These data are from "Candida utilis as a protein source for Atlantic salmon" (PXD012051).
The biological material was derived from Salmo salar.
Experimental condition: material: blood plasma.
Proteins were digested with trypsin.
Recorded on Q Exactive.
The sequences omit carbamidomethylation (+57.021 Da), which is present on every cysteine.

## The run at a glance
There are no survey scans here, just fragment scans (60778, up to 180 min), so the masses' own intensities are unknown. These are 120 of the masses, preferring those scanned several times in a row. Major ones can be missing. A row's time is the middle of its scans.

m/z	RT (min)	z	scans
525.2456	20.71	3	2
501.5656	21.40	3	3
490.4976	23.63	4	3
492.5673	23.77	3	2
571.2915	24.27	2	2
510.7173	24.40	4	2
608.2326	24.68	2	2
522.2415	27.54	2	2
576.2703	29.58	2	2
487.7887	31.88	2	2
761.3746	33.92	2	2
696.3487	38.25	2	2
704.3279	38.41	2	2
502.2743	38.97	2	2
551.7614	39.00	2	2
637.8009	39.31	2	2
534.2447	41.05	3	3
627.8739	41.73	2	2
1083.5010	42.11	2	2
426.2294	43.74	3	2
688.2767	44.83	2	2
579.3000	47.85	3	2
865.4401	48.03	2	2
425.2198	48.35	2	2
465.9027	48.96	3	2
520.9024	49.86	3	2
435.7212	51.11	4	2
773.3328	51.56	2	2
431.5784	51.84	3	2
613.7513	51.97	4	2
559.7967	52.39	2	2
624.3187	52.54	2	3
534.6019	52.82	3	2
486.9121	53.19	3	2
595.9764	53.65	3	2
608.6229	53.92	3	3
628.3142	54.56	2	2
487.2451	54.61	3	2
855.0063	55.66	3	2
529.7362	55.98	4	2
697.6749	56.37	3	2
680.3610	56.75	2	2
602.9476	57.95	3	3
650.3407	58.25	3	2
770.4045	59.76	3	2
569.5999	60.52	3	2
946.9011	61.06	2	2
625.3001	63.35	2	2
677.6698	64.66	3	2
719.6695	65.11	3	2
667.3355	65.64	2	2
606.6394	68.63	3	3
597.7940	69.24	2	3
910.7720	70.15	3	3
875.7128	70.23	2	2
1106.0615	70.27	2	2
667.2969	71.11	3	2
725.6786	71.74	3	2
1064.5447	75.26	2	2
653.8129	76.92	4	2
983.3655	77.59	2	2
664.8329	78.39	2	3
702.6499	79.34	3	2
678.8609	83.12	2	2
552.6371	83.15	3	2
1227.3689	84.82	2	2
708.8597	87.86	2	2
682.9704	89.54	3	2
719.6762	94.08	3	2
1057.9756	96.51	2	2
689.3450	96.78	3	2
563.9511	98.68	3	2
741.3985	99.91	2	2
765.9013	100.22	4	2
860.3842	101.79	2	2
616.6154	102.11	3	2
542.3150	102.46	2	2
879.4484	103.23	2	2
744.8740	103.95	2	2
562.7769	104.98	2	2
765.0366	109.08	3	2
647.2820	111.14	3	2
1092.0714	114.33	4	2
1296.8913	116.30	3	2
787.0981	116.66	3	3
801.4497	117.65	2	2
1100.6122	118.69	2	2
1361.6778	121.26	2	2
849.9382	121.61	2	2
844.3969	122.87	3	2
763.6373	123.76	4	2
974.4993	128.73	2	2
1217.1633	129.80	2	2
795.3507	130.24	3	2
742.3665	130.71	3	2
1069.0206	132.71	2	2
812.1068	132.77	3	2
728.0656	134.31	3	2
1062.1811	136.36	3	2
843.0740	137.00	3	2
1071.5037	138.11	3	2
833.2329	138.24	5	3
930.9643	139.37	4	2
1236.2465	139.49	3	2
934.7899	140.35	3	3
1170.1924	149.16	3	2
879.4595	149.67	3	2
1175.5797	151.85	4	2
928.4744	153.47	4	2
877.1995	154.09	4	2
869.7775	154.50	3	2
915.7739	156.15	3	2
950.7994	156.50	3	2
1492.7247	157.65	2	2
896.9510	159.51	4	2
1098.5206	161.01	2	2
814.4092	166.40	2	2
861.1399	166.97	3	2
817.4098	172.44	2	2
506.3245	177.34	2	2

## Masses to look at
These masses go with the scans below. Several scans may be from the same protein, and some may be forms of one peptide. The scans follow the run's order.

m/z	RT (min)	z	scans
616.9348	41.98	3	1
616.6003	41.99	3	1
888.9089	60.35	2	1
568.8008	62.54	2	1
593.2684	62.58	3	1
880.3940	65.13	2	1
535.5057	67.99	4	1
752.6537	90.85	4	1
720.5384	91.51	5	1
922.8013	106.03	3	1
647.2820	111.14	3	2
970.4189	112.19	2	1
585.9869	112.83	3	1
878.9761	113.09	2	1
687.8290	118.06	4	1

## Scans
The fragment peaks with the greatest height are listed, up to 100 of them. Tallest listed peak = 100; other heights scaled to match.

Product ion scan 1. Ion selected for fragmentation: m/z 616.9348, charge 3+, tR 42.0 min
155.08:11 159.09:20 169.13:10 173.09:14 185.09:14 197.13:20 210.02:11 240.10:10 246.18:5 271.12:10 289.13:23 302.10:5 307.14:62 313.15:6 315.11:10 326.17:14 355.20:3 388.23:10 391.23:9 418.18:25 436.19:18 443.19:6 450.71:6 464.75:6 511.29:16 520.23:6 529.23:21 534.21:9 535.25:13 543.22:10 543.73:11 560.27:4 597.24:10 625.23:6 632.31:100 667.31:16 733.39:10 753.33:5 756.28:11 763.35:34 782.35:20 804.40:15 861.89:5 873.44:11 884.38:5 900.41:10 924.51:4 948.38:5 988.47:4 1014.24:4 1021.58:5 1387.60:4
Fragment assignments: 307.14 y2 +CK, 436.19 y3 +E, 535.25 y4 +V, 632.31 y5 +P, 763.35 y6 +M, 900.41 y7 +H, 450.71 y7^2, 173.09 b2 +AT, 948.38 b8, 543.22 b9^2 +H, 289.13 y2-18, 418.18 y3-18, 155.08 b2-18, 315.11 b3-18, 169.13 internal-PV-28, 197.13 internal-PV, 302.10 internal-N[Deamidated]GE, 326.17 internal-PVE, 159.09 imm(W)
Proposed peptide: ATCKN[Deamidated]GEWHMPVECK selected as M+1 - 90%
Protein: Complement factor H (LOC106595673, A0ABM3CBC1)

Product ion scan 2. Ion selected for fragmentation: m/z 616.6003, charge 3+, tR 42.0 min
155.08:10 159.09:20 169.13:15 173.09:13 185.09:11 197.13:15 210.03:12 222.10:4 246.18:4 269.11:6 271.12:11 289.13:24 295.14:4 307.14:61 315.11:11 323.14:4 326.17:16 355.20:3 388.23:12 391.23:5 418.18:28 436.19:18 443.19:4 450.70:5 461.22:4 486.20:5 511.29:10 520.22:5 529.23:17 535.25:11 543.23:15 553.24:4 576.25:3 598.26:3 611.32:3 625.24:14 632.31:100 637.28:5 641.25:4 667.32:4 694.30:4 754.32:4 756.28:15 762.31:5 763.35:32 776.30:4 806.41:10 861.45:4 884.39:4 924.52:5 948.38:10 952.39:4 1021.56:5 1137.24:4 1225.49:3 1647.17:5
Fragment assignments: 307.14 y2 +CK, 436.19 y3 +E, 535.25 y4 +V, 632.31 y5 +P, 763.35 y6 +M, 450.70 y7^2 +H, 694.30 y11^2, 173.09 b2 +AT, 461.22 b4 +CK, 762.31 b7 +N[Deamidated]GE, 948.38 b8 +W, 543.23 b9^2 +H, 289.13 y2-18, 418.18 y3-18, 155.08 b2-18, 315.11 b3-18, 169.13 internal-PV-28, 197.13 internal-PV, 269.11 internal-HM, 326.17 internal-PVE, 486.20 internal-PVEC, 159.09 imm(W)
Proposed peptide: ATCKN[Deamidated]GEWHMPVECK - 98%
Protein: Complement factor H (LOC106595673, A0ABM3CBC1)

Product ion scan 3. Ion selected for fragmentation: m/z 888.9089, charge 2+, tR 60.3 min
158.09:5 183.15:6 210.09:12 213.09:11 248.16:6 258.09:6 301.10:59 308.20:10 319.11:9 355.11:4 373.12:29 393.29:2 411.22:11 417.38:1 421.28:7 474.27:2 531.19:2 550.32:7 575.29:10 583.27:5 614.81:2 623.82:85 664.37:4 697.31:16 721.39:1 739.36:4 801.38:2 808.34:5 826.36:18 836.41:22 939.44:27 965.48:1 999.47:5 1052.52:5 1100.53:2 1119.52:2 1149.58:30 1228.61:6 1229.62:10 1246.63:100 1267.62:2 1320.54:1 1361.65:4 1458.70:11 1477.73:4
Fragment assignments: 248.16 y2 +TK, 411.22 y3 +Y, 583.27 y5 +GD, 697.31 y6 +N, 826.36 y7 +E, 939.44 y8 +I, 1052.52 y9 +I, 1149.58 y10 +P, 575.29 y10^2, 1246.63 y11 +P, 623.82 y11^2, 1361.65 y12 +D, 1458.70 y13 +P, 319.11 b3 +ASC, 531.19 b5 +PD, 808.34 y7-18, 1228.61 y11-18, 614.81 y11-18^2, 301.10 b3-18, 213.09 internal-PD, 258.09 internal-CP, 308.20 internal-PPI, 373.12 internal-CPD, 421.28 internal-PPII, 550.32 internal-PPIIE, 664.37 internal-PPIIEN
Proposed peptide: ASCPDPPIIENGDYTK - 99%
Protein: Complement factor H (LOC106595673, A0ABM3CBC1)

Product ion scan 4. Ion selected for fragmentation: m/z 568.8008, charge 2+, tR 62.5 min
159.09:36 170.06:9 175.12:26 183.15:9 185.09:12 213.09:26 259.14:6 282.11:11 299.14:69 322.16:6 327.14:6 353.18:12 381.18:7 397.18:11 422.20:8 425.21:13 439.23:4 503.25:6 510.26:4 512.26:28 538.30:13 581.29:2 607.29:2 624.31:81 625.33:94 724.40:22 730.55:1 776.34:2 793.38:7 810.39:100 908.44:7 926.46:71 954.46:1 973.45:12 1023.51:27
Fragment assignments: 175.12 y1 +R, 425.21 y3 +SY, 538.30 y4 +I, 625.33 y5 +S, 724.40 y6 +V, 926.46 y8 +DS, 1023.51 y9 +P, 512.26 y9^2, 908.44 y8-18, 503.25 y9-18^2, 581.29 b6-18, 183.15 a2, 185.09 internal-PD-28, 213.09 internal-PD
Proposed peptide: LPDSVSISYR - 99%
Protein: Vascular cell adhesion protein 1-like isoform X1 (LOC106595424, A0ABM3CJ42)
Likely co-fragmented peptide: YYWGGAYTR, charge 2, m/z 568.76; its peaks: 327.14 b2, 439.23 y3, 510.26 y4, 624.31 y6, 810.39 y7, 973.45 y8

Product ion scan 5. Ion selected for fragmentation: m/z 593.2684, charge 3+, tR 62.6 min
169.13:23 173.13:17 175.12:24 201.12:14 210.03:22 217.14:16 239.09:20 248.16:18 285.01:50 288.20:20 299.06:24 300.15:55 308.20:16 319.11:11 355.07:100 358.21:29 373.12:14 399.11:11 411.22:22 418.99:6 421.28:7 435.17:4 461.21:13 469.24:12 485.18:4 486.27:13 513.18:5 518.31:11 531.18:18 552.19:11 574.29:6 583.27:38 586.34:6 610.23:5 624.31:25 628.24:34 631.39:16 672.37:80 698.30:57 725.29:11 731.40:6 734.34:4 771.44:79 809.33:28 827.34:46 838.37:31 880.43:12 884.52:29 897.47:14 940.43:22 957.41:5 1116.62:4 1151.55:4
Against scan 3, the neutral mass is about 0.98 Da heavier. Shared peaks include that scan's b3, b5, y2, y3 and y5. Shifted by that mass, divided by the ion's charge: that scan's y6 to 698.30, y7 to 827.34, y8 to 940.43, y11^2 to 624.31.
Fragment assignments: 248.16 y2 +TK, 411.22 y3 +Y, 583.27 y5 +GD, 698.30 y6 +N[Deamidated], 827.34 y7 +E, 940.43 y8 +I, 624.31 y11^2 +PPI, 319.11 b3 +ASC, 531.18 b5 +PD, 628.24 b6 +P, 725.29 b7 +P, 838.37 b8 +I, 809.33 y7-18, 513.18 b5-18, 610.23 b6-18, 308.20 internal-PPI, 373.12 internal-CPD, 421.28 internal-PPII
Proposed peptide: ASCPDPPIIEN[Deamidated]GDYTK - 99%
Protein: Complement factor H (LOC106595673, A0ABM3CBC1)

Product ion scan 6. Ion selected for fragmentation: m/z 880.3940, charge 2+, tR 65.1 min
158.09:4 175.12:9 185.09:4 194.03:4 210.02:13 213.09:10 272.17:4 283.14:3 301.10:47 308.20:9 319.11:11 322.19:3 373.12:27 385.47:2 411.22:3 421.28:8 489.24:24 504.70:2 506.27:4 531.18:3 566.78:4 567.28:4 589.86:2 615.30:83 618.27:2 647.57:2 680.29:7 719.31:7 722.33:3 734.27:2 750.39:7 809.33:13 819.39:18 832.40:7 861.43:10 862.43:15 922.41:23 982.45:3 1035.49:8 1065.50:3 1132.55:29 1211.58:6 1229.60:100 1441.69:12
Relative to scan 3, this peptide measures about 17.03 Da lighter. The peaks in common include scan 3's b3, b5 and y3. Moved by the same mass: scan 3's y6 to 680.29, y7 to 809.33, y8 to 922.41, y9 to 1035.49, y10 to 1132.55.
Fragment assignments: 411.22 y3 +YTK, 680.29 y6 +N[Ammonia-loss]GD, 809.33 y7 +E, 922.41 y8 +I, 1035.49 y9 +I, 1132.55 y10 +P, 566.78 y10^2, 1229.60 y11 +P, 615.30 y11^2, 1441.69 y13 +PD, 319.11 b3 +ASC, 531.18 b5 +PD, 1211.58 y11-18, 301.10 b3-18, 185.09 internal-PD-28, 213.09 internal-PD, 308.20 internal-PPI, 373.12 internal-CPD, 421.28 internal-PPII, 567.28 y10^2 M+1
Proposed peptide: ASCPDPPIIEN[Ammonia-loss]GDYTK - 70%
Protein: Complement factor H (LOC106595673, A0ABM3CBC1), if the peptide is right

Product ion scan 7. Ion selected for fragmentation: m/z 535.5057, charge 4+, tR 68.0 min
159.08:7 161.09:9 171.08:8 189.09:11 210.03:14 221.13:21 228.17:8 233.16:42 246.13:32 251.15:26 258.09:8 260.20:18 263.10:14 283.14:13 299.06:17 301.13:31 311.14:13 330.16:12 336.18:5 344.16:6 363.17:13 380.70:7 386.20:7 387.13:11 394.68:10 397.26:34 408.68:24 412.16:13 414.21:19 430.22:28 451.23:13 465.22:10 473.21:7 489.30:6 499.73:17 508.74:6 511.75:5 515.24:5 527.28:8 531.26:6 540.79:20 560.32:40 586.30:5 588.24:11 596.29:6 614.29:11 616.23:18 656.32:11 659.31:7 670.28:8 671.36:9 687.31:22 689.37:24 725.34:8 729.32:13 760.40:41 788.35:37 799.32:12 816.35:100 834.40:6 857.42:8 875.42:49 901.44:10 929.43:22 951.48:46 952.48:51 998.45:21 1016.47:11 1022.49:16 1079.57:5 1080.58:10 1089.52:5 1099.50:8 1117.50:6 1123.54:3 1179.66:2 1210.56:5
Fragment assignments: 260.20 y2 +LK, 397.26 y3 +H, 560.32 y4 +Y, 760.40 y6 +AE, 380.70 y6^2, 875.42 y7 +D, 1022.49 y8 +F, 511.75 y8^2, 1123.54 y9 +T, 430.22 b3 +CLR, 527.28 b4 +P, 687.31 b5 +C, 344.16 b5^2, 816.35 b6 +E, 408.68 b6^2, 929.43 b7 +I, 465.22 b7^2, 1016.47 b8 +S, 508.74 b8^2, 1117.50 b9 +T, 336.18 y5-18^2, 857.42 y7-18, 670.28 b5-17, 799.32 b6-17, 998.45 b8-18, 499.73 b8-18^2, 1099.50 b9-18, 246.13 a2, 659.31 a5, 788.35 a6, 901.44 a7, 1089.52 a9, 161.09 internal-ST-28, 171.08 internal-ST-18, 189.09 internal-ST, 251.15 internal-HL, 258.09 internal-PC, 263.10 internal-FD, 301.13 internal-YH, 387.13 internal-PCE, 414.21 internal-YHL
Proposed peptide: CLRPCEISTFDAEYHLK - 99%
Protein: Complement factor H (LOC106595673, A0ABM3CBC1)

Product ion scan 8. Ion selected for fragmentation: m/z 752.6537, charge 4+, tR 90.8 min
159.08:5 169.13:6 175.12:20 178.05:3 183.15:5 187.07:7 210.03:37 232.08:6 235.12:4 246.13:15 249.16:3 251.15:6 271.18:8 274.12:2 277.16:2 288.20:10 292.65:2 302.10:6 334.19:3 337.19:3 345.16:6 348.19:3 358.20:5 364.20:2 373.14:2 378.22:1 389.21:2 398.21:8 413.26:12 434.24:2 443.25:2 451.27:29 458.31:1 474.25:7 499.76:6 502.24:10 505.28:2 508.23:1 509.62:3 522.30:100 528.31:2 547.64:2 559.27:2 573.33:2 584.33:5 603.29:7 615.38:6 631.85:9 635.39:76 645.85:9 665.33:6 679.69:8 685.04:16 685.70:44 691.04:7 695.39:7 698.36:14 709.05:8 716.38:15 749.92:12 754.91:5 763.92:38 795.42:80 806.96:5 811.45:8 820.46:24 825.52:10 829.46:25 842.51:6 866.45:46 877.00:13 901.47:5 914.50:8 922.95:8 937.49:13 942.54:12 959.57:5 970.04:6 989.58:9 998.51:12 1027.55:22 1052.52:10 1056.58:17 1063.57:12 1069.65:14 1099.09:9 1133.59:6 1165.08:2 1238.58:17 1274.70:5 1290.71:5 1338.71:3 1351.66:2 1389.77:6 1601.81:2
Fragment assignments: 175.12 y1 +R, 288.20 y2 +I, 451.27 y3 +Y, 522.30 y4 +A, 635.39 y5 +I, 795.42 y6 +C, 398.21 y6^2, 866.45 y7 +A, 937.49 y8 +A, 1052.52 y9 +D, 1238.58 y11 +GE, 1351.66 y12 +I, 1601.81 y14 +HL, 959.57 b9, 691.04 b19^3, 271.18 y2-17, 434.24 y3-17, 505.28 y4-17, 364.20 b4-18, 502.24 b5-17, 603.29 b6-17, 716.38 b7-17, 358.20 b7-18^2, 829.46 b8-17, 942.54 b9-17, 1056.58 b10-17, 528.31 b10-18^2, 645.85 b12-17^2, 1389.77 b13-17, 695.39 b13-17^2, 763.92 b14-17^2, 820.46 b15-17^2, 877.00 b16-17^2, 970.04 b18-17^2, 1027.55 b19-17^2, 159.08 internal-GE-28, 187.07 internal-GE, 232.08 internal-AC, 235.12 internal-PH, 246.13 internal-CI-28, 249.16 internal-YI-28, 251.15 internal-HL, 274.12 internal-CI, 277.16 internal-YI, 302.10 internal-GED, 334.19 internal-PVH, 345.16 internal-ACI, 348.19 internal-IAY, 373.14 internal-GEDA, 584.33 internal-PHVHL
Proposed peptide: QGPVHTILLNPHVHLIGEDAACIAYIR - 99%
Protein: calcium/calmodulin-dependent protein kinase (LOC100380644, A0ABM3F2G2)

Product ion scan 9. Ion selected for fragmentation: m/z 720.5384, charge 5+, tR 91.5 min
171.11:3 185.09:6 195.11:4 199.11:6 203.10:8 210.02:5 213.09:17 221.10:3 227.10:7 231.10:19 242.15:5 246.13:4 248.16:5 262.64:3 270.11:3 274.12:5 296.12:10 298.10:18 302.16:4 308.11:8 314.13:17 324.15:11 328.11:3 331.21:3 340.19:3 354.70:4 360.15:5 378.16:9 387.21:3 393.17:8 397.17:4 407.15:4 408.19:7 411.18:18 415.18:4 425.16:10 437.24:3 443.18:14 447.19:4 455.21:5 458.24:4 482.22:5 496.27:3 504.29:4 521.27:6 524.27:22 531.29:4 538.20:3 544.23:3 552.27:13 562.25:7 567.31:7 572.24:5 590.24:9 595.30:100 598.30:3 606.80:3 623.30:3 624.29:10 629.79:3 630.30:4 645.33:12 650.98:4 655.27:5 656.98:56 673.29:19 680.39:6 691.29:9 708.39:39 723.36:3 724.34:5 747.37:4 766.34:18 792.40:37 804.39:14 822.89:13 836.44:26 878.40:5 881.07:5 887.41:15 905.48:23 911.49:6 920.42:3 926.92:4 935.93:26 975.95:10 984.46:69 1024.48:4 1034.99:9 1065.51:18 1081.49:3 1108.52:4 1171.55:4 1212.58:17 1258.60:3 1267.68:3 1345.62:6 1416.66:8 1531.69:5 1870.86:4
Fragment assignments: no ion series assigned
Proposed peptide: unassigned

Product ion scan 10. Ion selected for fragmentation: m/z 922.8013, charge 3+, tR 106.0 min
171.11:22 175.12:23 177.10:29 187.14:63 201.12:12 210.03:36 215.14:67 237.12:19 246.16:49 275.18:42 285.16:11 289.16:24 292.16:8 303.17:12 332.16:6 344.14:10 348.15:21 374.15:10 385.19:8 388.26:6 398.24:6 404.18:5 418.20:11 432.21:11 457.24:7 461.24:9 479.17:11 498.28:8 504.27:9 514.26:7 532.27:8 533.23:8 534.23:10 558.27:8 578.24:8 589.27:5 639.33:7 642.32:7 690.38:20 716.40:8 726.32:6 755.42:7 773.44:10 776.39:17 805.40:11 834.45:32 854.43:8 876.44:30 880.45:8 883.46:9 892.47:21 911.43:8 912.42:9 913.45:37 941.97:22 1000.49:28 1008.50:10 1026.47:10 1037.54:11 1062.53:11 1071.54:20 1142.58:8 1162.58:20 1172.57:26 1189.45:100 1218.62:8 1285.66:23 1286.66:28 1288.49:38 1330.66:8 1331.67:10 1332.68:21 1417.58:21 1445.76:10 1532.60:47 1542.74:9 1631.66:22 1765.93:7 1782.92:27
Fragment assignments: 776.39 y6, 913.45 y7 +H, 457.24 y7^2, 1000.49 y8 +S, 1071.54 y9 +A, 1172.57 y10 +T, 1285.66 y11 +L, 1782.92 y15, 1037.54 y17^2 +YK, 479.17 b5, 578.24 b6 +V, 883.46 y15-17^2, 1162.58 b11-18, 177.10 a2, 374.15 internal-CGGV, 385.19 internal-PTW, 1286.66 y11 M+1
Proposed peptide: GFCGGVIYKPTWILTASHCLENIK selected as M+2 - 90%
Protein: Coagulation factor VII (f7, A0A1S3MXD2)

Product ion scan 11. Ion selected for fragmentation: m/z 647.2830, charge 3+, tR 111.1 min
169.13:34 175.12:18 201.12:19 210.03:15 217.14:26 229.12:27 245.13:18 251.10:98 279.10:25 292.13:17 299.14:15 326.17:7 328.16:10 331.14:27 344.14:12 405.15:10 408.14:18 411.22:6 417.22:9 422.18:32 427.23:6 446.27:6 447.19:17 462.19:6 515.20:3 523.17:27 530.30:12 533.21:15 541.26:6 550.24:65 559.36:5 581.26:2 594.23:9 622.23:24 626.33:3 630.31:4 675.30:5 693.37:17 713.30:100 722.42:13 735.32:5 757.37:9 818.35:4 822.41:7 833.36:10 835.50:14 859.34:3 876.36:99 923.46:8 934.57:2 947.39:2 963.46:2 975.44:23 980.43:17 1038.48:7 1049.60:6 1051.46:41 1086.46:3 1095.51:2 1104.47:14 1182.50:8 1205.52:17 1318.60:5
Fragment assignments: 175.12 y1 +R, 422.18 y3 +CS, 550.24 y4 +Q, 713.30 y5 +Y, 876.36 y6 +Y, 975.44 y7 +V, 1104.47 y8 +E, 1205.52 y9 +T, 1318.60 y10 +I, 279.10 b2 +DY, 408.14 b3 +E, 523.17 b4 +D, 622.23 b5 +V, 735.32 b6 +I, 405.15 y3-17, 533.21 y4-17, 859.34 y6-17, 1086.46 y8-18, 947.39 b8-18, 251.10 a2, 594.23 a5, 292.13 internal-YQ, 344.14 internal-EDV
Proposed peptide: DYEDVITEVYYQCSR - 99%
Protein: Complement factor H (LOC106595673, A0ABM3CBC1)
Likely co-fragmented peptide: VEIPSFDIDTEYLQNR, charge 3, m/z 646.98; its peaks: 229.12 b2, 417.22 y3, 530.30 y4, 822.41 y6, 1038.48 y8

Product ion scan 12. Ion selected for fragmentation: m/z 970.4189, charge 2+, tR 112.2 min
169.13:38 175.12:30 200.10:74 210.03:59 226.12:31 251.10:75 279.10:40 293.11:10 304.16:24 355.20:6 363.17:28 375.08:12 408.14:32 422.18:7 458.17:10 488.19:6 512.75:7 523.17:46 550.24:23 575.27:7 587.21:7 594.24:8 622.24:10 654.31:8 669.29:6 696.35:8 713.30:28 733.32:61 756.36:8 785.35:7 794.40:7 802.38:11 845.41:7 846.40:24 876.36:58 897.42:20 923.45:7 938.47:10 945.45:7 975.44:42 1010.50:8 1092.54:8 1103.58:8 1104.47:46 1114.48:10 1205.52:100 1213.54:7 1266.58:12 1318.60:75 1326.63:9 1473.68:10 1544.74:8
The same neutral mass as scan 11, in a different charge state. Recurring here: scan 11's y3, y4, y5, y6, y7, y8, y9 and y10.
Fragment assignments: 175.12 y1 +R, 422.18 y3 +CS, 550.24 y4 +Q, 713.30 y5 +Y, 876.36 y6 +Y, 975.44 y7 +V, 1104.47 y8 +E, 1205.52 y9 +T, 1318.60 y10 +I, 279.10 b2 +DY, 408.14 b3 +E, 523.17 b4 +D, 251.10 a2, 293.11 internal-YE
Proposed peptide: DYEDVITEVYYQCSR - 99%
Protein: Complement factor H (LOC106595673, A0ABM3CBC1)

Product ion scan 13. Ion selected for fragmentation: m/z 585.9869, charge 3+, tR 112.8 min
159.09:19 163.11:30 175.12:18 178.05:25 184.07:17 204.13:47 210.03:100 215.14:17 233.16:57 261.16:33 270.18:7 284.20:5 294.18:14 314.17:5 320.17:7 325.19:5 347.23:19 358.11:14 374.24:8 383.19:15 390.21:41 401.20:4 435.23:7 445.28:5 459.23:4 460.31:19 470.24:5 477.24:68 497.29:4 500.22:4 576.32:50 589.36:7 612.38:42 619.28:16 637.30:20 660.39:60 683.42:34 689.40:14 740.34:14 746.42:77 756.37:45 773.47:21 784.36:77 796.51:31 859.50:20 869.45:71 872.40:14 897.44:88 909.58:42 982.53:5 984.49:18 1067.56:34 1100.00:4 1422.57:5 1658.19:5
Fragment assignments: 204.13 y2 +GK, 390.21 y3 +W, 477.24 y4 +S, 576.32 y5 +V, 689.40 y6 +I, 746.42 y7 +G, 859.50 y8 +L, 320.17 b2 +YR, 637.30 b5 +DTT, 784.36 b6 +F, 897.44 b7 +L, 1067.56 b9 +LG, 459.23 y4-18, 619.28 b5-18, 756.37 a6, 869.45 a7, 233.16 internal-FL-28, 261.16 internal-FL, 270.18 internal-GIV, 284.20 internal-LLG, 374.24 internal-FLL, 159.09 imm(W)
Proposed peptide: YRDTTFLLGIVSWGK - 99%
Protein: Coagulation factor VII (f7, A0A1S3MXD2)

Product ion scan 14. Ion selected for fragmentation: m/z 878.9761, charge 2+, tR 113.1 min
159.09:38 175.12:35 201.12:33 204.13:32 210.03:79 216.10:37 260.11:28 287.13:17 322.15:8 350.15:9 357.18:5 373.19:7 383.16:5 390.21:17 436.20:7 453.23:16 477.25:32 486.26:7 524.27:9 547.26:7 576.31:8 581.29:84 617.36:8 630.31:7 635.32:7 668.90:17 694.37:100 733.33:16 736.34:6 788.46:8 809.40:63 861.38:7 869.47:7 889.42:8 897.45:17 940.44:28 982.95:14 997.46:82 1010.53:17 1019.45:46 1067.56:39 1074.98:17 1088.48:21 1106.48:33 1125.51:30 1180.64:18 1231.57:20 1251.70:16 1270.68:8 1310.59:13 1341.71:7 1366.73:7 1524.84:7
Fragment assignments: 204.13 y2 +GK, 390.21 y3 +W, 477.25 y4 +S, 576.31 y5 +V, 897.45 b7, 1010.53 b8 +L, 1067.56 b9 +G, 1180.64 b10 +I, 1366.73 b12 +VS, 373.19 y3-17, 869.47 precursor-18^2, 159.09 imm(W)
Proposed peptide: YRDTTFLLGIVSWGK selected as M+1 - 99%
Protein: Coagulation factor VII (f7, A0A1S3MXD2)

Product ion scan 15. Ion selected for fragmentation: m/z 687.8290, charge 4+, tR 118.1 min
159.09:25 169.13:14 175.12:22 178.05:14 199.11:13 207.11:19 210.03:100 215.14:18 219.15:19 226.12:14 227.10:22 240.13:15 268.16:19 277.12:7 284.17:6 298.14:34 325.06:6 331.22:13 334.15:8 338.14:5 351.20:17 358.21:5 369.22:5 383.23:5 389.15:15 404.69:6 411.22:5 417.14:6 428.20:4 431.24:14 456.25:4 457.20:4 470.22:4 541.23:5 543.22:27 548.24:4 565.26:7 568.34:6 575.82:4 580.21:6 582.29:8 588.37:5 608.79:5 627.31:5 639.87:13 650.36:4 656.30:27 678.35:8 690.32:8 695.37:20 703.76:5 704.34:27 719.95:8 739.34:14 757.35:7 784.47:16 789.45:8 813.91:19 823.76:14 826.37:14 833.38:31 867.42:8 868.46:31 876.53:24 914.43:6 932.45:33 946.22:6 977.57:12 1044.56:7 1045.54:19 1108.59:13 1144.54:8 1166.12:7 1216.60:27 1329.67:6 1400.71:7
Fragment assignments: 284.17 y2 +HK, 431.24 y3 +F, 704.34 y6 +GTD, 833.38 y7 +E, 932.45 y8 +V, 1045.54 y9 +L, 1216.60 y11 +GN, 608.79 y11^2, 1329.67 y12 +L, 1400.71 y13 +A, 813.91 y15^2 +PE, 389.15 b3 +ICD, 543.22 b5 +PG, 656.30 b6 +L, 757.35 b7 +T, 914.43 y8-18, 739.34 b7-18, 826.37 b8-18, 268.16 internal-PGL, 298.14 internal-PEA, 369.22 internal-PGLT, 411.22 internal-PEAL, 456.25 internal-NLVE, 582.29 internal-PEALGN
Proposed peptide: ICDPGLTSFEPEALGNLVEGTDFHK selected as M+2 - 99%
Protein: calcium/calmodulin-dependent protein kinase (LOC100380644, A0ABM3F2G2)

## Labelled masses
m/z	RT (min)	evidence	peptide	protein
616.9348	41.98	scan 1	ATCKN[Deamidated]GEWHMPVECK selected as M+1	Complement factor H (A0ABM3CBC1)
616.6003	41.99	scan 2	ATCKN[Deamidated]GEWHMPVECK	Complement factor H (A0ABM3CBC1)
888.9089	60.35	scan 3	ASCPDPPIIENGDYTK	Complement factor H (A0ABM3CBC1)
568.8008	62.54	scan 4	LPDSVSISYR	Vascular cell adhesion protein 1-like isoform X1 (A0ABM3CJ42)
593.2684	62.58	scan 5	ASCPDPPIIEN[Deamidated]GDYTK	Complement factor H (A0ABM3CBC1)
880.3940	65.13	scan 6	ASCPDPPIIEN[Ammonia-loss]GDYTK (uncertain)	Complement factor H (A0ABM3CBC1), if the peptide is right
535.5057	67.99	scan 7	CLRPCEISTFDAEYHLK	Complement factor H (A0ABM3CBC1)
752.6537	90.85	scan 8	QGPVHTILLNPHVHLIGEDAACIAYIR	calcium/calmodulin-dependent protein kinase (A0ABM3F2G2)
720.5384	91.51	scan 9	unlabelled	-
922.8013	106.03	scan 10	GFCGGVIYKPTWILTASHCLENIK selected as M+2	Coagulation factor VII (A0A1S3MXD2)
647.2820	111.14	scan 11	DYEDVITEVYYQCSR	Complement factor H (A0ABM3CBC1)
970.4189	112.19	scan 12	DYEDVITEVYYQCSR	Complement factor H (A0ABM3CBC1)
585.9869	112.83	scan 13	YRDTTFLLGIVSWGK	Coagulation factor VII (A0A1S3MXD2)
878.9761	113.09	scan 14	YRDTTFLLGIVSWGK selected as M+1	Coagulation factor VII (A0A1S3MXD2)
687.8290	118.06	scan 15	ICDPGLTSFEPEALGNLVEGTDFHK selected as M+2	calcium/calmodulin-dependent protein kinase (A0ABM3F2G2)

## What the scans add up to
- Scans 1, 2, 3, 5, 7, 11 and 12: 4 peptides of Complement factor H (LOC106595673, A0ABM3CBC1). These scans cover residues 680-710, 714-728 and 751-767 of its 825 residues. Scan 6 may belong here too.
- Scans 8 and 15: 2 peptides of calcium/calmodulin-dependent protein kinase (LOC100380644, A0ABM3F2G2). These scans cover residues 404-428 and 440-466 of its 511 residues.
- Scans 10, 13 and 14: 2 peptides of Coagulation factor VII (f7, A0A1S3MXD2). These scans cover residues 220-243 and 390-404 of its 459 residues.